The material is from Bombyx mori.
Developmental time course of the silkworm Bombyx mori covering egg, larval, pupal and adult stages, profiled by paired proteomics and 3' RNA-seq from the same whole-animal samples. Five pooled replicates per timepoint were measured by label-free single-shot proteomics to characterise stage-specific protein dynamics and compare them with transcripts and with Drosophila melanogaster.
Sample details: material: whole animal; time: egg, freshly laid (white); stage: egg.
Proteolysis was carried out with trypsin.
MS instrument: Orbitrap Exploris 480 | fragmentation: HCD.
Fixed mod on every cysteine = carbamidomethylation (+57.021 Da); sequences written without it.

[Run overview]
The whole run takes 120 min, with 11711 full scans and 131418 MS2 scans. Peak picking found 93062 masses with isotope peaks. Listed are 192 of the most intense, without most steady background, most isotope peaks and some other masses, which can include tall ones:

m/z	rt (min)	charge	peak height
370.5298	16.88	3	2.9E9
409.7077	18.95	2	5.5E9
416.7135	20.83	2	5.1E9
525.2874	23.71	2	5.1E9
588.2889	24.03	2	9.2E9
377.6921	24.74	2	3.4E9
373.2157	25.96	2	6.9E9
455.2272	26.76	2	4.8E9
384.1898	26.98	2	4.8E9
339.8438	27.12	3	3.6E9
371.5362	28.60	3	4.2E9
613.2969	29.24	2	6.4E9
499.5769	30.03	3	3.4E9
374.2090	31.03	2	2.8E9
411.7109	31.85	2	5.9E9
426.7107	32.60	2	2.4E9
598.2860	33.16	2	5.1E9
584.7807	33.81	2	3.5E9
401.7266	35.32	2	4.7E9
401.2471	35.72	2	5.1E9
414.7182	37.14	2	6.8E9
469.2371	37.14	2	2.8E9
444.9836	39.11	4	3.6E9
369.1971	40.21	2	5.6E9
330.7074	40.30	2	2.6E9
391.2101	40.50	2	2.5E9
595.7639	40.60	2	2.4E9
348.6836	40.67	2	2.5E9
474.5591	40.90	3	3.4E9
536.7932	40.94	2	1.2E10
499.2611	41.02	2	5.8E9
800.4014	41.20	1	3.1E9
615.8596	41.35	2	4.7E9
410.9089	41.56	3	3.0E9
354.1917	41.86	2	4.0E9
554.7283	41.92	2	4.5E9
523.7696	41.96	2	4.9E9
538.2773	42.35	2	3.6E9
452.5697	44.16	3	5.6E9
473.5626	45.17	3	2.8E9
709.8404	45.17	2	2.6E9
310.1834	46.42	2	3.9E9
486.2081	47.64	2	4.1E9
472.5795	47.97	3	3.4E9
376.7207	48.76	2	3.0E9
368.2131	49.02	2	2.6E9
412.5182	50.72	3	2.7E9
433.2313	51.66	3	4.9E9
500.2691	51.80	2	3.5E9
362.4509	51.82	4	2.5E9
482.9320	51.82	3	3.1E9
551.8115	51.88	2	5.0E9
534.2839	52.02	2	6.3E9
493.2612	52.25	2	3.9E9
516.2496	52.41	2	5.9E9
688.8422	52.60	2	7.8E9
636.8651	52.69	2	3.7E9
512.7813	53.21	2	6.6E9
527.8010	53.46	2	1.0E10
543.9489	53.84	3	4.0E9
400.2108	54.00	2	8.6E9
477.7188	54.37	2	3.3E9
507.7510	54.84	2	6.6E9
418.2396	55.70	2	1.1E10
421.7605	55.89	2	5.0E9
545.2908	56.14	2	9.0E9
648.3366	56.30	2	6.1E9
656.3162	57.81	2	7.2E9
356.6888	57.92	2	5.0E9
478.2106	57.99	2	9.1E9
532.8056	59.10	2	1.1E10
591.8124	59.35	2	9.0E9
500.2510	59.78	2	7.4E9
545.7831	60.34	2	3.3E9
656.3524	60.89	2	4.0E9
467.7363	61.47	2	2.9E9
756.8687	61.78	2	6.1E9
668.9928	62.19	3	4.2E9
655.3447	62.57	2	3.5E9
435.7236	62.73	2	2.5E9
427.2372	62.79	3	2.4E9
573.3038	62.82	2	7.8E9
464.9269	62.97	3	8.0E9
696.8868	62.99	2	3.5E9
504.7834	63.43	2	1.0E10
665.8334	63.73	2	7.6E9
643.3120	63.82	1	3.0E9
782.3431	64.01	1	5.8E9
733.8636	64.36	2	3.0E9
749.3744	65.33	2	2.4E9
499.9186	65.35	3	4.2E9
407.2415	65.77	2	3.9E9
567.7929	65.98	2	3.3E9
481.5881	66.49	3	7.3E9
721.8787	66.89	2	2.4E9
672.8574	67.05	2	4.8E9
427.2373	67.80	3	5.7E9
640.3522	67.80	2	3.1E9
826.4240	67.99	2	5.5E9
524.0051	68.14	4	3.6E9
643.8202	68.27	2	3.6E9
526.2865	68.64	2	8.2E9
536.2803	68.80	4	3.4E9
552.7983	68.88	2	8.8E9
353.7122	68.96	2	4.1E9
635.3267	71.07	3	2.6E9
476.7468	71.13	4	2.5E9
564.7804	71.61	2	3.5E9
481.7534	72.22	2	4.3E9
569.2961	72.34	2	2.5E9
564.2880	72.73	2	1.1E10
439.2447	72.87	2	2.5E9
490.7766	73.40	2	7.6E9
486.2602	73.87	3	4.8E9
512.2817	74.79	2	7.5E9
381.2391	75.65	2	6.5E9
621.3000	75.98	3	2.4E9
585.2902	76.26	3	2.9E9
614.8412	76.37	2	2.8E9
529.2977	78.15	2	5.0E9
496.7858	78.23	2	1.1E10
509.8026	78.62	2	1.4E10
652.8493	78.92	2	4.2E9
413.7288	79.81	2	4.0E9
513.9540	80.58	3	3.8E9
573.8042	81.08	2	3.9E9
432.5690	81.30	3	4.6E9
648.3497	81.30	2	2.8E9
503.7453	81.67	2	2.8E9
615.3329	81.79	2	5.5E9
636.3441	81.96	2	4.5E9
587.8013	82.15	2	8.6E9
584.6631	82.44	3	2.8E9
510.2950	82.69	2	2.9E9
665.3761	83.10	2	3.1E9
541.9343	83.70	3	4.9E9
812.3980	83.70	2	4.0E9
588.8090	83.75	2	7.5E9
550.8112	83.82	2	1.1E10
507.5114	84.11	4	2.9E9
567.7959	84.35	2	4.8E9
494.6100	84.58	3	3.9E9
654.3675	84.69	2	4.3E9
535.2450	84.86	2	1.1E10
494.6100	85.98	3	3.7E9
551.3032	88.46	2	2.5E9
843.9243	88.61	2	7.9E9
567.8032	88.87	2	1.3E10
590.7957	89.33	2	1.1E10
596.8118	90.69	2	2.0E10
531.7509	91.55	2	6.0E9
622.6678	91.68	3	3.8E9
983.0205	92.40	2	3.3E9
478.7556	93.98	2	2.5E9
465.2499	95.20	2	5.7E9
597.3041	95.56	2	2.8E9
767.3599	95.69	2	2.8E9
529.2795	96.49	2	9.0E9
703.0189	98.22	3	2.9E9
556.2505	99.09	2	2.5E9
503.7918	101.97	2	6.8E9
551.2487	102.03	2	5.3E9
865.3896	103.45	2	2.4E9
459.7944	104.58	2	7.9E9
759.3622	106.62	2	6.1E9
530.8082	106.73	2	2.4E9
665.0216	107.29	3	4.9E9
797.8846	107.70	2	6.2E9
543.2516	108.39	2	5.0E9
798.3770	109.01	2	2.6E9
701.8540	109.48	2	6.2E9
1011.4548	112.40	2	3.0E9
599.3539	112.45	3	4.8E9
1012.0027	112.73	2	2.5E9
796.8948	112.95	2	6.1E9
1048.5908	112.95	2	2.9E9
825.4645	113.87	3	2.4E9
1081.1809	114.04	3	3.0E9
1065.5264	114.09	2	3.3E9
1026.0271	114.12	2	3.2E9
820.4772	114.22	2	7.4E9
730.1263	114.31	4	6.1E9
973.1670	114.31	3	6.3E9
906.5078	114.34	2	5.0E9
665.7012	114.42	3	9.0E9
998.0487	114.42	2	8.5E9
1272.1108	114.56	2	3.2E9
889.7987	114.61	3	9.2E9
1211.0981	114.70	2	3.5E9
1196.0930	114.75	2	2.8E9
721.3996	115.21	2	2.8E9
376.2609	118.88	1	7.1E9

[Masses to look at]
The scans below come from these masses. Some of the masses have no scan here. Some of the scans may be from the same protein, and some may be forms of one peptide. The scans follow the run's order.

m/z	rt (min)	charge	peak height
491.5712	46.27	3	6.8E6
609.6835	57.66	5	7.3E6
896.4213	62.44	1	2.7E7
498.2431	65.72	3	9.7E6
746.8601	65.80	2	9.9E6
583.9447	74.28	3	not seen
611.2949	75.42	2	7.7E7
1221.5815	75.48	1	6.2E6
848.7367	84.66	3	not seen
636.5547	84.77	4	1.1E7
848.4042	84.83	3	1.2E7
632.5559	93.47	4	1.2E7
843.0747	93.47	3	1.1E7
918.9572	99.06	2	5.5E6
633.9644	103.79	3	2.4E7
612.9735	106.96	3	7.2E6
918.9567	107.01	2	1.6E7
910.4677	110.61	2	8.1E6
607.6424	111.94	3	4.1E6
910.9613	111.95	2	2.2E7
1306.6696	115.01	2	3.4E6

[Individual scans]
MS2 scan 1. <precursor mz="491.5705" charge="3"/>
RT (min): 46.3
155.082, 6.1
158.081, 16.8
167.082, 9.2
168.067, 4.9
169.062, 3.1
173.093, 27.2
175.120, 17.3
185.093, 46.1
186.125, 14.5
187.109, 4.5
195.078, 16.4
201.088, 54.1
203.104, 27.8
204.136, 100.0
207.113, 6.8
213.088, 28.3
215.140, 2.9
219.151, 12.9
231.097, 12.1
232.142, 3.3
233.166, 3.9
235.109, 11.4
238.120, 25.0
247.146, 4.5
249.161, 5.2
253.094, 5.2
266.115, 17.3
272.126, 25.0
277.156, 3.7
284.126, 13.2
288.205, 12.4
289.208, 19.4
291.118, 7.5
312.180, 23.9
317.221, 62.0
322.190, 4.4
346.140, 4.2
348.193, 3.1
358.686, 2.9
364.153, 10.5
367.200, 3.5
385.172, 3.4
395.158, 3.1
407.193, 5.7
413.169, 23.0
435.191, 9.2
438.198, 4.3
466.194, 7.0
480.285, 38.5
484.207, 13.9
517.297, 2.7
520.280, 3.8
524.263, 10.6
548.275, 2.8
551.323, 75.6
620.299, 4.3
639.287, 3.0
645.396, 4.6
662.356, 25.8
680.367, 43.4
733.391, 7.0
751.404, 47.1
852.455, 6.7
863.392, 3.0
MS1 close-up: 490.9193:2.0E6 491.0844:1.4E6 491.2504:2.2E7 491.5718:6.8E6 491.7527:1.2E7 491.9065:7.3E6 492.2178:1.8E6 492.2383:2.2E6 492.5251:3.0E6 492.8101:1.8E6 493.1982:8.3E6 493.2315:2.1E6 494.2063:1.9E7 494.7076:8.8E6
Leading candidate: VFISYSHDPDHR - possible, 40%; other - possible, 60%
From: Phenoloxidase subunit 1 (Q27451), if the peptide is right
What each peak is: 312.180 y2, 175.120 y1, 219.151 a2, 524.263 y4, 247.146 b2, 639.287 y5, 863.392 y7

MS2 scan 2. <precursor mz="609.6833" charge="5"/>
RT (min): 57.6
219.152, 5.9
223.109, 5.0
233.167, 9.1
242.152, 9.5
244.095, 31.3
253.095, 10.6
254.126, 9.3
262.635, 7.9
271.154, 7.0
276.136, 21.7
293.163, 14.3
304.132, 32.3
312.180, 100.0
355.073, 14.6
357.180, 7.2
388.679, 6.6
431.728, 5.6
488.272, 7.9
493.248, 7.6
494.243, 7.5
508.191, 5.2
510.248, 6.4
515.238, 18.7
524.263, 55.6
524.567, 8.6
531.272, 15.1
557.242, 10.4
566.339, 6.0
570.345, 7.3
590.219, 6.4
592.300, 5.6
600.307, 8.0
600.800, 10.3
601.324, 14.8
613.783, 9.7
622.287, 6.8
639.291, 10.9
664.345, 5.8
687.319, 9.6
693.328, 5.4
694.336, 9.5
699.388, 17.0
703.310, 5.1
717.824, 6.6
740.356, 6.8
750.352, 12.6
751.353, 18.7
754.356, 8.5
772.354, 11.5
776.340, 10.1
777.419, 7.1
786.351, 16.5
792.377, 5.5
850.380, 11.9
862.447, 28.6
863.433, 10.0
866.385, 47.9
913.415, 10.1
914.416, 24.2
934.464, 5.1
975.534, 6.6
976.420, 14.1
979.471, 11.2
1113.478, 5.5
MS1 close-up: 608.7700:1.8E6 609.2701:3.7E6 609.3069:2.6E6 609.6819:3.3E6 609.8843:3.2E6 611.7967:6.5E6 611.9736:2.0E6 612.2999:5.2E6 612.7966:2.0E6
Leading candidate: NRPYYGDLHNM[Oxidation]GHVFISYSHDPDHR at M+1 - probable, 85%; NRPYYGDLH[Oxidation]NMGHVFISYSHDPDHR at M+1 - unlikely, 10%
These differ only in where the modification sits.
From: Phenoloxidase subunit 1 (Q27451)
What each peak is for the first candidate: 312.180 y2, 524.263 y4, 866.385 b7, 751.353 b6, 786.351 b13++, 531.272 b4, 979.471 b8, 639.291 y5, 253.095 HD internal, 557.242 y9++, 776.340 y6, 613.783 y10++, 687.319 y11++, 694.336 b5, 254.126 b2-NH3, 524.567 b13+++, 262.635 y4++, 271.154 b2, 717.824 b12++, 388.679 y6++, 1113.478 y9

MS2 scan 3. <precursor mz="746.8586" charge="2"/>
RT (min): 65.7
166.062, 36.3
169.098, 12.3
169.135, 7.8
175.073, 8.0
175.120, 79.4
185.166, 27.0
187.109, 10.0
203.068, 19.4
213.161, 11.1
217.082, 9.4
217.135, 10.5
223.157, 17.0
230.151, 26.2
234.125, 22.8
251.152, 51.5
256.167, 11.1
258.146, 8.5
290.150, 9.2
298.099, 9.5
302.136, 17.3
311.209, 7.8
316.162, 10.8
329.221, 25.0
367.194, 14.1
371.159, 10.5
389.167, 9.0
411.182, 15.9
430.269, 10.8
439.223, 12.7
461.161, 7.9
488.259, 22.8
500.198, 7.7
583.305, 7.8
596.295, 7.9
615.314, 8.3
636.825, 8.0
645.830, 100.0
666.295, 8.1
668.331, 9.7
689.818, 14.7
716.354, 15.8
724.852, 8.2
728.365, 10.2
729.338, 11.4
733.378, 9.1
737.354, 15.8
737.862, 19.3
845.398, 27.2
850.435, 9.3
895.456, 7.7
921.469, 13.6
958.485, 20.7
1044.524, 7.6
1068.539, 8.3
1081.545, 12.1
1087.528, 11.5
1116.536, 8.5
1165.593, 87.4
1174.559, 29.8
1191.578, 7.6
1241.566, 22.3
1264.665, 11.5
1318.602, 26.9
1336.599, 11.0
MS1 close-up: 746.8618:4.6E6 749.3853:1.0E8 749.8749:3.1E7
Leading candidate: SDVSELETWRDR - confident, 99%
From: Phenoloxidase subunit 1 (Q27451)
What each peak is: 645.830 y10++, 175.120 y1, 1174.559 y9-NH3, 845.398 y6-NH3, 1318.602 b11, 488.259 y7++, 958.485 y7-NH3, 203.068 b2, 737.862 precursor-H2O++, 302.136 b3, 716.354 y5-NH3, 169.098 VS-H2O internal, 1087.528 y8-NH3, 371.159 b4-H2O, 187.109 VS internal, 217.082 SE internal, 290.150 y2, 733.378 y5, 389.167 b4, 175.073 a2, 636.825 y10-H2O++, 596.295 y9++, 500.198 b5-H2O, 1191.578 y9

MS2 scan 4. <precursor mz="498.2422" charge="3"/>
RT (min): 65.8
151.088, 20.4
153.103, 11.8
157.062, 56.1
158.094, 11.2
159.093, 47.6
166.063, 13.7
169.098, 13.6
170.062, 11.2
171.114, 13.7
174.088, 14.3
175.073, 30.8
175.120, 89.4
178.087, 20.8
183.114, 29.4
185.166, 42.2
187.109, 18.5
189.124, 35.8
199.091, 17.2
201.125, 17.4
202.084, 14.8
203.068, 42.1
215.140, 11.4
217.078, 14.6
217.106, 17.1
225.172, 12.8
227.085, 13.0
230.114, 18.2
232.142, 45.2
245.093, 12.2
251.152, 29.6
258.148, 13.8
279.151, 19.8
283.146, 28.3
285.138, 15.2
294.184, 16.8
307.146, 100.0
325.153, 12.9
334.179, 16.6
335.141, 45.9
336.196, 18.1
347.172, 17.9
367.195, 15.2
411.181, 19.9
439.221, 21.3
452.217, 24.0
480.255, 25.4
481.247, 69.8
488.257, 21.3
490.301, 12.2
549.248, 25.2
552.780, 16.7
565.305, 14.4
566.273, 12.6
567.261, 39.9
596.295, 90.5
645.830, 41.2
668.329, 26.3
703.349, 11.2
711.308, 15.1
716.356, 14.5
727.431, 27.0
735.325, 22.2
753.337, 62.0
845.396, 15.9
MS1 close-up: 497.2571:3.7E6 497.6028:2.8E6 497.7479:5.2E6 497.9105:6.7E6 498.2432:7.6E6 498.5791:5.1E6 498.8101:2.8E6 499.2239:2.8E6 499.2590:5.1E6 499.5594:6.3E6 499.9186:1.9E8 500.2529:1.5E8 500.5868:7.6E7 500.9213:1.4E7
Same neutral mass as scan 3, in a different charge state and at about the same time. The peaks in common include scan 3's b2, y1, y7++, y9++ and y10++.
Leading candidate: SDVSELETWRDR - confident, 99%
From: Phenoloxidase subunit 1 (Q27451)
What each peak is: 596.295 y9++, 175.120 y1, 159.093 W immonium, 203.068 b2, 645.830 y10++, 175.073 a2, 488.257 y7++, 552.780 y8++, 845.396 y6-NH3, 367.195 y5++, 716.356 y5-NH3, 703.349 y11++, 158.094 y1-NH3

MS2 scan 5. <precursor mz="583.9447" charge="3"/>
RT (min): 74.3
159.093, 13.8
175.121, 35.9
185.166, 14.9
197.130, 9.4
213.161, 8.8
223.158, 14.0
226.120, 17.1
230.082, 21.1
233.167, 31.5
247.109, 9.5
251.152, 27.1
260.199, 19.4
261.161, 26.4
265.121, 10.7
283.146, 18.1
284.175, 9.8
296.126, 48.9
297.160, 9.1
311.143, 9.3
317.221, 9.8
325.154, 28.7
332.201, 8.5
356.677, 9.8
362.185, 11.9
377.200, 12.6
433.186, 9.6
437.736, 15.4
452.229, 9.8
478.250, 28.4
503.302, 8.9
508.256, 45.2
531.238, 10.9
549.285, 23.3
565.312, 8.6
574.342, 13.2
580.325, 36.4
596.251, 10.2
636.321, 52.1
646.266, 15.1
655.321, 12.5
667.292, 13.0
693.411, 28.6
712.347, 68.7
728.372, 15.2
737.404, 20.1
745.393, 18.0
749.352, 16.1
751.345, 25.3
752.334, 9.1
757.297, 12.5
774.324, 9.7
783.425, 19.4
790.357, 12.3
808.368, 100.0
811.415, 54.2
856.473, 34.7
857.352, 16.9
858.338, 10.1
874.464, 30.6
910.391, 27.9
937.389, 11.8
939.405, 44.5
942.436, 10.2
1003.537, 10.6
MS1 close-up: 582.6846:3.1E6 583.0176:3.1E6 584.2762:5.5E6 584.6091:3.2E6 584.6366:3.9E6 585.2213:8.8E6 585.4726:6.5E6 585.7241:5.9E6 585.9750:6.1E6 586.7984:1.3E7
Leading candidate: HLEQFGVMGDSATAMR - confident, 99%
From: Phenoloxidase subunit 1 (Q27451)
What each peak is: 808.368 y8, 712.347 b6, 811.415 b7, 636.321 y6, 508.256 b4, 939.405 y9, 175.121 y1, 478.250 y4, 251.152 b2, 751.345 y7, 549.285 y5, 783.425 a7, 223.158 a2, 377.200 y3, 655.321 b5, 790.357 y8-H2O, 362.185 b3-H2O, 356.677 b6++

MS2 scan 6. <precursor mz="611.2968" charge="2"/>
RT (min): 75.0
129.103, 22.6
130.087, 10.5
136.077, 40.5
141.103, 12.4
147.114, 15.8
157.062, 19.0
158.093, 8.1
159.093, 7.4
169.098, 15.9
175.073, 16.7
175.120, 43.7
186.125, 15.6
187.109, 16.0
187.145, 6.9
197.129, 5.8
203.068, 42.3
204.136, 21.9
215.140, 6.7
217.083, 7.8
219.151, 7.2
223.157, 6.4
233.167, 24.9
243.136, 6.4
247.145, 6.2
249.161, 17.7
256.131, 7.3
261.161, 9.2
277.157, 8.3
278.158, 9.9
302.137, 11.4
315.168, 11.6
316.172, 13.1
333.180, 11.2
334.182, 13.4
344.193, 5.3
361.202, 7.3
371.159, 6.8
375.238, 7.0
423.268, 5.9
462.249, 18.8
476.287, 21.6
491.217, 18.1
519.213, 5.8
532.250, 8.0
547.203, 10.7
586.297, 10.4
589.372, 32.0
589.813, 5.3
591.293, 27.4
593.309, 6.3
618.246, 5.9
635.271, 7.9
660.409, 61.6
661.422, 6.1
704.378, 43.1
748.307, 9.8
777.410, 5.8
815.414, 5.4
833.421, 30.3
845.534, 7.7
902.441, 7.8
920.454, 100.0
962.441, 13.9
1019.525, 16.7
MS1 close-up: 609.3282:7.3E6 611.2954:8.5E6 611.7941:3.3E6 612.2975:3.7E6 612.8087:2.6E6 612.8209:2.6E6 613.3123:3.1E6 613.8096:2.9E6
Compared with scan 3, the neutral mass is about 271.12 Da lighter. Shared peaks include that scan's b2, b3 and y1. Moved by the same mass: that scan's y5 to 462.249 (y3 here), y9 to 920.454 (y7 here).
Leading candidate: SDVSELETWR - confident, 99%
From: Phenoloxidase subunit 1 (Q27451)
What each peak is: 920.454 y7, 175.120 y1, 704.378 y5, 203.068 b2, 833.421 y6, 591.293 y4, 462.249 y3, 1019.525 y8, 175.073 a2, 302.137 b3, 158.093 y1-NH3, 902.441 y7-H2O, 159.093 W immonium, 361.202 y2, 371.159 b4-H2O, 815.414 y6-H2O

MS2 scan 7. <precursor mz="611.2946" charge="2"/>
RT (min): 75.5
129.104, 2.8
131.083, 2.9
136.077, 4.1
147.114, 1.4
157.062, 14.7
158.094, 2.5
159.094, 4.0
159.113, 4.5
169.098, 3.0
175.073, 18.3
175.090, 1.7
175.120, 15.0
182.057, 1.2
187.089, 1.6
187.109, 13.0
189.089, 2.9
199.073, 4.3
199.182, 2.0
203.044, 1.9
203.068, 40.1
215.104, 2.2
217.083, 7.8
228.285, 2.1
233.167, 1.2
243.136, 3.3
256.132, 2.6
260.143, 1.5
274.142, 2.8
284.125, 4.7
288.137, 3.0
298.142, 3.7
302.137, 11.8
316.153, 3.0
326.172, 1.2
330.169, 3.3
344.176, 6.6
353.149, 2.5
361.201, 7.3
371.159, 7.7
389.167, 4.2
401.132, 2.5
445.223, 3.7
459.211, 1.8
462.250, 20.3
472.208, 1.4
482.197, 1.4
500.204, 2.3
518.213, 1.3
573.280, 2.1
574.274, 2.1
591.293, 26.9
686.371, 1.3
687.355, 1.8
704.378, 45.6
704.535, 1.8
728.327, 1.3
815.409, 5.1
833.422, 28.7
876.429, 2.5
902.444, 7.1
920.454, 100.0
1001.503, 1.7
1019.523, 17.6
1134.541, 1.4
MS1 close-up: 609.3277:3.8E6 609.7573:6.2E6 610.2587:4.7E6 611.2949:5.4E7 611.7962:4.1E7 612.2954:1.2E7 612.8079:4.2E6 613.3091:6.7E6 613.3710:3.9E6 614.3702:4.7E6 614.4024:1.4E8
The same precursor as scan 6. The peaks in common include scan 6's y1, y2, y3, y4, y5, y6, y7 and y8.
Leading candidate: SDVSELETWR - confident, 99%
From: Phenoloxidase subunit 1 (Q27451)
What each peak is: 920.454 y7, 704.378 y5, 203.068 b2, 833.422 y6, 591.293 y4, 462.250 y3, 175.073 a2, 1019.523 y8, 175.120 y1, 187.109 VS internal, 302.137 b3, 217.083 SE internal, 371.159 b4-H2O, 361.201 y2, 902.444 y7-H2O, 344.176 y2-NH3, 815.409 y6-H2O, 284.125 b3-H2O, 159.113 VS-CO internal, 199.073 SE-H2O internal, 389.167 b4, 159.094 W immonium, 445.223 y3-NH3, 298.142 VSE-H2O internal, 330.169 SEL internal, 243.136 EL internal, 169.098 VS-H2O internal, 288.137 TW internal, 316.153 VSE internal, 189.089 SE-CO internal, 274.142 a3, 158.094 y1-NH3, 500.204 b5-H2O, 215.104 DV internal, 573.280 y4-H2O, 459.211 SELE internal, 687.355 y5-NH3, 1001.503 y8-H2O, 260.143 TW-CO internal, 1134.541 y9, 518.213 b5, 686.371 y5-H2O

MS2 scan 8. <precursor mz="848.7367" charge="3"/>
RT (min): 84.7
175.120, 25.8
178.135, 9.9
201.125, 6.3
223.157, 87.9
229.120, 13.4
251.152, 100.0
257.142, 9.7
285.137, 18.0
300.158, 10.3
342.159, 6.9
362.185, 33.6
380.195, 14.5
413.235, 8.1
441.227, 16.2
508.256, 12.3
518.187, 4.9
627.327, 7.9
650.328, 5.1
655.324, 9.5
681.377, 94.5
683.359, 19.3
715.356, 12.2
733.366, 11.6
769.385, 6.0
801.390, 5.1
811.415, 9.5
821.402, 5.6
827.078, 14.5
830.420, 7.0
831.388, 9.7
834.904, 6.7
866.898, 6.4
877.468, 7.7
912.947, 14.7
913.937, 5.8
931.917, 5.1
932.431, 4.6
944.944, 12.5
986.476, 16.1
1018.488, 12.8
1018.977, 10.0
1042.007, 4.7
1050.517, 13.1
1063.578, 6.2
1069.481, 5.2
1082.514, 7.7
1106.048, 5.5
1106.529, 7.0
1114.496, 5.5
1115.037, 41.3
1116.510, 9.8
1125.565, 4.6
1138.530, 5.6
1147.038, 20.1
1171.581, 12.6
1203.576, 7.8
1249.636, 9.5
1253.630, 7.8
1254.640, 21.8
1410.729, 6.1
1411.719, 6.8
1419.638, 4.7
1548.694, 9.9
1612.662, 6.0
Leading candidate: HLEQFGVMGDSATAM[Oxidation]RDPVFYR at M+1 - probable, 90%
From: Phenoloxidase subunit 1 (Q27451)
What each peak is: 251.152 b2, 681.377 y5, 223.157 a2, 1115.037 y20-CH4SO++, 362.185 b3-H2O, 175.120 y1, 1254.640 y10-H2O M+1, 1147.038 y20++, 986.476 y18-CH4SO++, 912.947 y17-CH4SO++, 380.195 b3, 1018.488 y18++, 1171.581 y21-CH4SO++, 944.944 y17++, 508.256 b4, 715.356 y12++, 655.324 b5, 811.415 b7, 627.327 a5, 1203.576 y21++, 1253.630 y10-H2O, 1082.514 y19++, 834.904 y15-CH4SO++, 866.898 y15++, 1114.496 b10, 931.917 b17++

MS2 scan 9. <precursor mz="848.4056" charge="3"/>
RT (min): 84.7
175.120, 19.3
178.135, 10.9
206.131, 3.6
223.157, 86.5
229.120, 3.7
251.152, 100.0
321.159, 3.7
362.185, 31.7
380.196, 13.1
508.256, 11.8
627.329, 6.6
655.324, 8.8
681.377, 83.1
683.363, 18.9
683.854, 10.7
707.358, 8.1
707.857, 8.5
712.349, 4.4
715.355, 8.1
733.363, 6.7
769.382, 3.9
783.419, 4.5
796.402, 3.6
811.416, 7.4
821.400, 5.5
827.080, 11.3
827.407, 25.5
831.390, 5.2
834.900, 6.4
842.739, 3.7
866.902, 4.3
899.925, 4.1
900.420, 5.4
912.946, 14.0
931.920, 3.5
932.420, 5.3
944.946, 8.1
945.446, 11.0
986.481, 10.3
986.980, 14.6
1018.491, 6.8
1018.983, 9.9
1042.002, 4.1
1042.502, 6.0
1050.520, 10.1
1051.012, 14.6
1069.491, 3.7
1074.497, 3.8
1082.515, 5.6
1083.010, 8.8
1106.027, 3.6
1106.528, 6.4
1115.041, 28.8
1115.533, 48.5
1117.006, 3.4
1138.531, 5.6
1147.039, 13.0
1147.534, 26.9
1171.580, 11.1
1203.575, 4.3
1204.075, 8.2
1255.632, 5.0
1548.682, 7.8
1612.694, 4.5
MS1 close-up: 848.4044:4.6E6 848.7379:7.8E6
Relative to scan 5, this peptide measures about 793.38 Da heavier. The peaks in common include scan 5's b2, b4, b5, b6, b7 and y1.
Leading candidate: HLEQFGVM[Oxidation]GDSATAMRDPVFYR - probable, 85%; HLEQFGVMGDSATAM[Oxidation]RDPVFYR - unlikely, 10%
These differ only in where the modification sits.
From: Phenoloxidase subunit 1 (Q27451)
What each peak is for the first candidate: 251.152 b2, 223.157 a2, 681.377 y5, 362.185 b3-H2O, 1147.534 y20++ M+1, 175.120 y1, 986.980 y18-CH4SO++ M+1, 912.946 y17-CH4SO++, 380.196 b3, 1147.039 y20++, 508.256 b4, 1171.580 y21-CH4SO++, 945.446 y17++ M+1, 986.481 y18-CH4SO++, 1018.983 y18++ M+1, 655.324 b5, 1083.010 y19++ M+1, 707.857 y12++ M+1, 1204.075 y21++ M+1, 944.946 y17++, 707.358 y12++, 811.416 b7, 1018.491 y18++, 627.329 a5, 834.900 y15-CH4SO++, 1082.515 y19++, 1138.531 y20-NH3++, 932.420 b17++ M+1, 1255.632 y10, 783.419 a7, 712.349 b6, 866.902 y15++, 1203.575 y21++, 321.159 y2-NH3, 842.739 precursor-NH3+++, 796.402 y6, 931.920 b17++

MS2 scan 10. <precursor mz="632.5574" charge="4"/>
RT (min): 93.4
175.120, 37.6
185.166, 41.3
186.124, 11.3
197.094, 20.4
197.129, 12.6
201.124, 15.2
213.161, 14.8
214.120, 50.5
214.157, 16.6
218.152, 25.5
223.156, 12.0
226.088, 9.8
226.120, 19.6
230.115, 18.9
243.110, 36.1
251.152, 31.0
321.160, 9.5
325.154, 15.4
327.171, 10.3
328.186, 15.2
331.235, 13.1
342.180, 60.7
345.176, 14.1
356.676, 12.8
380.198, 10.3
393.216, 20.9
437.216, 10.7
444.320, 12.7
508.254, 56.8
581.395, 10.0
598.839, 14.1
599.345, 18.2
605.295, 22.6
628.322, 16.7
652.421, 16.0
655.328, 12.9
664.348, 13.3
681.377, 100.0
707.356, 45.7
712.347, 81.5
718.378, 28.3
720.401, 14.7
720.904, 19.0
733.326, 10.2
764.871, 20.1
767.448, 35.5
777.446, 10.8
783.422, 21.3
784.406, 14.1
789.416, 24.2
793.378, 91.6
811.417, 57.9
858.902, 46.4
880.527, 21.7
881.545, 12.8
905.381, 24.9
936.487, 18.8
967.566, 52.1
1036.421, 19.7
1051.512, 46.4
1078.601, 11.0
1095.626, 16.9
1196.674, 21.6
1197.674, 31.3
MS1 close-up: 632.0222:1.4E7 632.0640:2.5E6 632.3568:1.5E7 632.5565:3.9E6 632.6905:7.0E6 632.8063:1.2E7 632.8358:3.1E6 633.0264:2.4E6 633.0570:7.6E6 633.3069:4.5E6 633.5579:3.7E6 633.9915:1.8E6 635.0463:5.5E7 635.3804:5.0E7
Against scan 9, the neutral mass is about 15.99 Da lighter. Recurring here: scan 9's b3, b4, b5, b6, b7, y1, y5 and y12++. Moved by the same mass, divided by the ion's charge: that scan's y15++ to 858.902.
Leading candidate: HLEQFGVMGDSATAMRDPVFYR - confident, 99%
From: Phenoloxidase subunit 1 (Q27451)
What each peak is: 681.377 y5, 793.378 y14++, 712.347 b6, 811.417 b7, 508.254 b4, 858.902 y15++, 707.356 y12++, 175.120 y1, 251.152 b2, 783.422 a7, 764.871 y13++, 628.322 y10++, 664.348 y5-NH3, 655.328 b5, 356.676 b6++, 223.156 a2, 380.198 b3, 321.160 y2-NH3

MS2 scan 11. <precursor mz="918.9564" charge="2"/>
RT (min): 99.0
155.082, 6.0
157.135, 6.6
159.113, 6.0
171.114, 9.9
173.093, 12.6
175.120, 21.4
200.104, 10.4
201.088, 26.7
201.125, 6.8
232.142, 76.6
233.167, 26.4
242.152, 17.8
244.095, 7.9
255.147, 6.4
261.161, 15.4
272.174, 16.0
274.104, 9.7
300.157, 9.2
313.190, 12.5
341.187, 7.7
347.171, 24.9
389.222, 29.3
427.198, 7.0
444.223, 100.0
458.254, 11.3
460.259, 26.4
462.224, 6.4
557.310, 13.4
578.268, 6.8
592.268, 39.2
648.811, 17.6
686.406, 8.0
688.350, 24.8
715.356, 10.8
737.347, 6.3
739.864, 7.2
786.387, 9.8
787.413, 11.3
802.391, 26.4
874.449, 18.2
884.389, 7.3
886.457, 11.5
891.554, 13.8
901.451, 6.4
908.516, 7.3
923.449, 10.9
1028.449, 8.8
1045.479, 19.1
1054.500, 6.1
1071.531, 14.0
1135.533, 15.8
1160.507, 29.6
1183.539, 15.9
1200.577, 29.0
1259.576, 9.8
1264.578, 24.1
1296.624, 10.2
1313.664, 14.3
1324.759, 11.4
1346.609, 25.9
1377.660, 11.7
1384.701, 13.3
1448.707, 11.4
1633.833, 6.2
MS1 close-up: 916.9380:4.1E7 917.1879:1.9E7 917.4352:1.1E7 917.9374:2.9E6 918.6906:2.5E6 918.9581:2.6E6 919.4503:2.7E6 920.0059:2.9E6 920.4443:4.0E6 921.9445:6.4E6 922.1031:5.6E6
Leading candidate: FLQAIENM[Oxidation]SVMLPN[Deamidated]GR - confident, 99%
From: Phenoloxidase subunit 1 (Q27451)
What each peak is: 444.223 y4, 232.142 y2, 389.222 b3, 1200.577 y11-CH4SO, 233.167 a2, 460.259 b4, 347.171 y3, 688.350 y6, 1264.578 y11, 175.120 y1, 874.449 y8, 242.152 LQ internal, 1135.533 y10, 261.161 b2, 1313.664 y12-CH4SO, 1071.531 y10-CH4SO, 557.310 y5, 1384.701 y13-CH4SO, 313.190 LQA internal, 1377.660 y12, 1448.707 y13, 787.413 y7, 200.104 QA internal, 244.095 EN internal, 427.198 y4-NH3

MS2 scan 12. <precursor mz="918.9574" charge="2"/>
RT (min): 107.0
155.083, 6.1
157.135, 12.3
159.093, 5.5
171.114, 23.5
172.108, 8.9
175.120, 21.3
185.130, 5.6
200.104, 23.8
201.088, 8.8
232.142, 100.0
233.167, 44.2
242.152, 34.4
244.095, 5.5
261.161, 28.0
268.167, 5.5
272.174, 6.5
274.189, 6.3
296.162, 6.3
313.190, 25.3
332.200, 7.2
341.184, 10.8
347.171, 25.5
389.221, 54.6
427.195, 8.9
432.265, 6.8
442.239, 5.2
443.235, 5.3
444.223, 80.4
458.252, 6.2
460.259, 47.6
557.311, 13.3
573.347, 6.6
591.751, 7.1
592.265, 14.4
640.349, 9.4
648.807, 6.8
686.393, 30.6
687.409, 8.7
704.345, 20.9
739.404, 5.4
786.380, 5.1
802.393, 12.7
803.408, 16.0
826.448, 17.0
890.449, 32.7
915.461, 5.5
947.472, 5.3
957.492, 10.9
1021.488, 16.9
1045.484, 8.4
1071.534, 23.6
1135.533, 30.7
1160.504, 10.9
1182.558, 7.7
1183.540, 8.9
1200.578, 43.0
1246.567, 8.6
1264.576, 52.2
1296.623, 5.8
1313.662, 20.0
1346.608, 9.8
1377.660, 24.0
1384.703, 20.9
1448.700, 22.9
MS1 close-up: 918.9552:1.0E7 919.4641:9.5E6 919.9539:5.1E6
The same precursor as scan 11, but 8 min later. A modification may sit on another residue here, which would move the fragments between the two sites. Recurring here: that scan's y2, y3, y4, y5, y10, y11, y12 and y13.
Leading candidate: FLQAIENMSVM[Oxidation]LPN[Deamidated]GR - confident, 99%
From: Phenoloxidase subunit 1 (Q27451)
What each peak is: 232.142 y2, 444.223 y4, 389.221 b3, 1264.576 y11, 460.259 b4, 233.167 a2, 1200.578 y11-CH4SO, 242.152 LQ internal, 890.449 y8, 1135.533 y10, 261.161 b2, 347.171 y3, 313.190 LQA internal, 1377.660 y12, 200.104 QA internal, 1071.534 y10-CH4SO, 1448.700 y13, 175.120 y1, 704.345 y6, 1384.703 y13-CH4SO, 1313.662 y12-CH4SO, 826.448 y8-CH4SO, 1021.488 y9, 803.408 y7, 557.311 y5, 157.135 AI-CO internal, 957.492 y9-CH4SO, 640.349 y6-CH4SO, 172.108 QA-CO internal, 427.195 y4-NH3, 1246.567 y11-H2O, 432.265 a4, 573.347 b5, 185.130 AI internal, 244.095 EN internal, 443.235 b4-NH3, 947.472 b8, 786.380 y7-NH3

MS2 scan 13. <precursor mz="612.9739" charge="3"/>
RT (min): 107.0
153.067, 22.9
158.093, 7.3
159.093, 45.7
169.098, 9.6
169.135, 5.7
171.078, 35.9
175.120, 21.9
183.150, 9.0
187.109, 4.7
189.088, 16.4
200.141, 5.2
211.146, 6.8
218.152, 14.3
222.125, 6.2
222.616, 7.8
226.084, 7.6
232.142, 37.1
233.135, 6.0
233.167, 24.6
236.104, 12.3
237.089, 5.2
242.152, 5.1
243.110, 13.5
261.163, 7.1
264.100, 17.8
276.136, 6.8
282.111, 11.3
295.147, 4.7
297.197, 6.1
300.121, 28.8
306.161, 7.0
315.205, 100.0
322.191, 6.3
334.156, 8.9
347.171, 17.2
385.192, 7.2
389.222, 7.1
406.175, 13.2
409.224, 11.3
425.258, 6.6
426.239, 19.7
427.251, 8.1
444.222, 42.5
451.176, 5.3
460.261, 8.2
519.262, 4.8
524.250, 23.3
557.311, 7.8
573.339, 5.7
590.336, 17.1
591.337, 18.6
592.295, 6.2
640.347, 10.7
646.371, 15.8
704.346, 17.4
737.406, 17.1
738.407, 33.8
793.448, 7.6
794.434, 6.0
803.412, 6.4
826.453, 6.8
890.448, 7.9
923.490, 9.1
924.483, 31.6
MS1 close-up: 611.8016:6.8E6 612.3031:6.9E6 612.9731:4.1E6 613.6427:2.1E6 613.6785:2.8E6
Same neutral mass as scan 12, at another charge and at about the same time. Recurring here: scan 12's y1, y2, y3, y4, y5, y6, y7 and y8.
Leading candidate: FLQAIENMSVM[Oxidation]LPN[Deamidated]GR - confident, 99%
From: Phenoloxidase subunit 1 (Q27451)
What each peak is: 444.222 y4, 232.142 y2, 233.167 a2, 175.120 y1, 704.346 y6, 347.171 y3, 640.347 y6-CH4SO, 460.261 b4, 890.448 y8, 222.616 y4++, 557.311 y5, 158.093 y1-NH3, 389.222 b3, 261.163 b2, 826.453 y8-CH4SO, 803.412 y7, 573.339 b5

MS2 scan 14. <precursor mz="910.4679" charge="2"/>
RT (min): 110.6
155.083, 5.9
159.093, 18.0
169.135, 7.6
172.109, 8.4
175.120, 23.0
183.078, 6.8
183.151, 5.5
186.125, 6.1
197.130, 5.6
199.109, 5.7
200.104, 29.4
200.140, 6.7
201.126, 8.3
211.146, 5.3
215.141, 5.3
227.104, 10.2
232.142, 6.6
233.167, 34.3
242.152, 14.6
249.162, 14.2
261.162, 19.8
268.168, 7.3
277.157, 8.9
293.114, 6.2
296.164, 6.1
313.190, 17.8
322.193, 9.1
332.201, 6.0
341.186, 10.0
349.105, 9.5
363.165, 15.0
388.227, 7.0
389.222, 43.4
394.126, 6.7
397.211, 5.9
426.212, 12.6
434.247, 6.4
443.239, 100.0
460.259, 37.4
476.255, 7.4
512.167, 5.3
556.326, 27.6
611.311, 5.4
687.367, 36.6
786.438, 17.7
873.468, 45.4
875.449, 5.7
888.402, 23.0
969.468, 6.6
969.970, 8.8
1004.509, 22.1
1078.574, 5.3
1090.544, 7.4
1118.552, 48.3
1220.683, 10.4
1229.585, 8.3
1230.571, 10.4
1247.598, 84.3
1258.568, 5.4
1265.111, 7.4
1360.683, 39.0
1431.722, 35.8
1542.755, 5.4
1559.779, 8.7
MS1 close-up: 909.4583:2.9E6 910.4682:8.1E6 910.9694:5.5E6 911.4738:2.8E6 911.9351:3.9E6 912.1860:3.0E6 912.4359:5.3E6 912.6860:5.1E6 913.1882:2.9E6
Against scan 11, this peptide measures about 16.98 Da lighter. Shared peaks include that scan's b2, b3, b4, y1 and y2. Shifted by that mass: that scan's y10 to 1118.552, y11 to 1247.598, y12 to 1360.683, y13 to 1431.722.
Leading candidate: FLQAIENMSVMLPNGR - confident, 99%
From: Phenoloxidase subunit 1 (Q27451)
What each peak is: 443.239 y4, 1247.598 y11, 1118.552 y10, 873.468 y8, 389.222 b3, 1360.683 y12, 460.259 b4, 687.367 y6, 1431.722 y13, 233.167 a2, 200.104 QA internal, 556.326 y5, 175.120 y1, 1004.509 y9, 261.162 b2, 313.190 LQA internal, 786.438 y7, 242.152 LQ internal, 426.212 y4-NH3, 1230.571 y11-NH3, 1559.779 y14, 172.109 QA-CO internal, 1229.585 y11-H2O, 232.142 y2, 183.151 LP-CO internal, 1542.755 y14-NH3, 211.146 LP internal

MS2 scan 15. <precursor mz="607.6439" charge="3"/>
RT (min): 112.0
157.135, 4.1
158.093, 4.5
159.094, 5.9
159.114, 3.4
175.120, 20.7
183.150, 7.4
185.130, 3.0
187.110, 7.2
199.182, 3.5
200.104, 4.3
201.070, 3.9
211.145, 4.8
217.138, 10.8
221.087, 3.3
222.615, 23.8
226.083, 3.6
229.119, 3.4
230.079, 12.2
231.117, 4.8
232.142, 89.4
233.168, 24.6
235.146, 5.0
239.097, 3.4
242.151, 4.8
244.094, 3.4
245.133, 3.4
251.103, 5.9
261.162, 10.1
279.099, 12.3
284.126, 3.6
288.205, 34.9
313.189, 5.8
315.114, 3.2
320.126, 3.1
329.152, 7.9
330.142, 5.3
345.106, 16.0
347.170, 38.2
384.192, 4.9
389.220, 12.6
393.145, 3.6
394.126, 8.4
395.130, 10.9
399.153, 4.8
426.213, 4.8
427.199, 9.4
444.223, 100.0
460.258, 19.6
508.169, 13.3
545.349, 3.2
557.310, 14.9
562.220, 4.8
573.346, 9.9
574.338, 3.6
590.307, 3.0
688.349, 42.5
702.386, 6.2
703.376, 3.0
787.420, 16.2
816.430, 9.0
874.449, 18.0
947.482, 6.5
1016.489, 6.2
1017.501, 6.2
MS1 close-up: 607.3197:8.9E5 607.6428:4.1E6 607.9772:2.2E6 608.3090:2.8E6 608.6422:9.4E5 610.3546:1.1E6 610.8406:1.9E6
Against scan 14, this peptide measures about 0.99 Da heavier. The peaks in common include that scan's b2, b3, b4, y1 and y2. Shifted by that mass: scan 14's y4 to 444.223, y5 to 557.310, y6 to 688.349, y7 to 787.420, y8 to 874.449.
Leading candidate: FLQAIENMSVMLPN[Deamidated]GR - confident, 99%
From: Phenoloxidase subunit 1 (Q27451)
What each peak is: 444.223 y4, 232.142 y2, 688.349 y6, 347.170 y3, 233.168 a2, 222.615 y4++, 175.120 y1, 460.258 b4, 874.449 y8, 787.420 y7, 557.310 y5, 389.220 b3, 217.138 ML-CO internal, 261.162 b2, 573.346 b5, 427.199 y4-NH3, 816.430 b7, 183.150 LP-CO internal, 187.110 SV internal, 702.386 b6, 1016.489 b9-H2O, 313.189 LQA internal, 330.142 y3-NH3, 426.213 y4-H2O, 231.117 VM internal, 211.145 LP internal, 242.151 LQ internal, 158.093 y1-NH3, 200.104 QA internal, 157.135 AI-CO internal, 226.083 EN-H2O internal, 244.094 EN internal, 159.114 SV-CO internal, 245.133 ML internal, 545.349 a5, 185.130 AI internal

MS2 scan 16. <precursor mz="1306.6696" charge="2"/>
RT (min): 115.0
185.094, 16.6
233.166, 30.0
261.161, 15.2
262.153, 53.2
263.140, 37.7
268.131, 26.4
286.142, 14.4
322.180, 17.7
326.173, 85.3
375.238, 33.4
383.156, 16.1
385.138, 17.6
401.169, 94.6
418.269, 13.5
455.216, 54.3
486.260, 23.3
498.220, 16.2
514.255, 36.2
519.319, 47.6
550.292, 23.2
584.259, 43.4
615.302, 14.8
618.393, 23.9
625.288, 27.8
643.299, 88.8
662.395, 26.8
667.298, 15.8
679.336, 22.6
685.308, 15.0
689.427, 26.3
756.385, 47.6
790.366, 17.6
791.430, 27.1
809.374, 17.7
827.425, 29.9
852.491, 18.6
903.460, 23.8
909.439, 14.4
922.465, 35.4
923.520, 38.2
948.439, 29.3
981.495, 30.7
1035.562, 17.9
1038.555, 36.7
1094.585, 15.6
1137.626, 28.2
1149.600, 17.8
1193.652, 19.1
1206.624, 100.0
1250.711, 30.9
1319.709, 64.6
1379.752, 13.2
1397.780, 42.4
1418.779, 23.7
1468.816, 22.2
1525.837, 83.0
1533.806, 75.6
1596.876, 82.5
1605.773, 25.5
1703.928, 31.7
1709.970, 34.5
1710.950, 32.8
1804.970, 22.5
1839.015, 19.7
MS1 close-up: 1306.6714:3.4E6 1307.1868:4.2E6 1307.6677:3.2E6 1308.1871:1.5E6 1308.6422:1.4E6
Leading candidate: [Gln->pyro-Glu]-QLPLDEETGIDVLGNLMESSIISR - confident, 99%
From: Phenoloxidase subunit 1 (Q27451)
What each peak is: 1206.624 y11, 326.173 PLD internal, 1533.806 y14, 1319.709 y12, 455.216 PLDE internal, 262.153 y2, 584.259 PLDEE internal, 922.465 y8, 375.238 y3, 1703.928 y16, 948.439 b9-H2O, 791.430 y7, 662.395 y6, 1418.779 y13, 550.292 b5, 679.336 b6, 1804.970 y17, 1035.562 y9, 1149.600 y10, 322.180 b3, 790.366 b7-H2O, 685.308 PLDEET internal, 286.142 GID internal
Likely interfering peptide: FIPSTDLEIAGAFLVDAYAVTTGLK/2 at m/z 1306.70, with 261.161 b2, 418.269 y4, 519.319 y5, 689.427 y7, 852.491 y8, 1038.555 y10, 1137.626 y11, 1250.711 y12, 1397.780 y13, 1468.816 y14, 1525.837 y15, 1596.876 y16, 1709.970 y17, 1839.015 y18

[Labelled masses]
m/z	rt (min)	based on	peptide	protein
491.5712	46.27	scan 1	VFISYSHDPDHR (only a guess)	Phenoloxidase subunit 1 (Q27451), if the peptide is right
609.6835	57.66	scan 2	NRPYYGDLHNM[Oxidation]GHVFISYSHDPDHR at M+1 (site uncertain)	Phenoloxidase subunit 1 (Q27451)
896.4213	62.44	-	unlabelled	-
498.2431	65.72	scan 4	SDVSELETWRDR	Phenoloxidase subunit 1 (Q27451)
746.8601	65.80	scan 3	SDVSELETWRDR	Phenoloxidase subunit 1 (Q27451)
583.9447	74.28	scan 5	HLEQFGVMGDSATAMR	Phenoloxidase subunit 1 (Q27451)
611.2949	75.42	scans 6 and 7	SDVSELETWR	Phenoloxidase subunit 1 (Q27451)
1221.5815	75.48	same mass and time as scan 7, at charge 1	SDVSELETWR	Phenoloxidase subunit 1 (Q27451)
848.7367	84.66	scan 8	HLEQFGVMGDSATAM[Oxidation]RDPVFYR at M+1	Phenoloxidase subunit 1 (Q27451)
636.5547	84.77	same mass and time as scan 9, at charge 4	HLEQFGVM[Oxidation]GDSATAMRDPVFYR (site uncertain)	Phenoloxidase subunit 1 (Q27451)
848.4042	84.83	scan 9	HLEQFGVM[Oxidation]GDSATAMRDPVFYR (site uncertain)	Phenoloxidase subunit 1 (Q27451)
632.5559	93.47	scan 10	HLEQFGVMGDSATAMRDPVFYR	Phenoloxidase subunit 1 (Q27451)
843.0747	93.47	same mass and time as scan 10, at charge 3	HLEQFGVMGDSATAMRDPVFYR	Phenoloxidase subunit 1 (Q27451)
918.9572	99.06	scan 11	FLQAIENM[Oxidation]SVMLPN[Deamidated]GR	Phenoloxidase subunit 1 (Q27451)
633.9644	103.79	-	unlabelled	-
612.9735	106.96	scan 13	FLQAIENMSVM[Oxidation]LPN[Deamidated]GR	Phenoloxidase subunit 1 (Q27451)
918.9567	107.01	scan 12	FLQAIENMSVM[Oxidation]LPN[Deamidated]GR	Phenoloxidase subunit 1 (Q27451)
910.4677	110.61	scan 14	FLQAIENMSVMLPNGR	Phenoloxidase subunit 1 (Q27451)
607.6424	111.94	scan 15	FLQAIENMSVMLPN[Deamidated]GR	Phenoloxidase subunit 1 (Q27451)
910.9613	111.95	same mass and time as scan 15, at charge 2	FLQAIENMSVMLPN[Deamidated]GR	Phenoloxidase subunit 1 (Q27451)
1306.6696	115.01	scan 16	[Gln->pyro-Glu]-QLPLDEETGIDVLGNLMESSIISR	Phenoloxidase subunit 1 (Q27451)

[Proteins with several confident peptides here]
- Scans 2, 3, 4, 5, 6, 7, 8, 9, 10, 11, 12, 13, 14, 15 and 16: 7 peptides of Phenoloxidase subunit 1 (Q27451). These scans cover residues 306-404 of its 685 residues. Scan 1 may belong here too.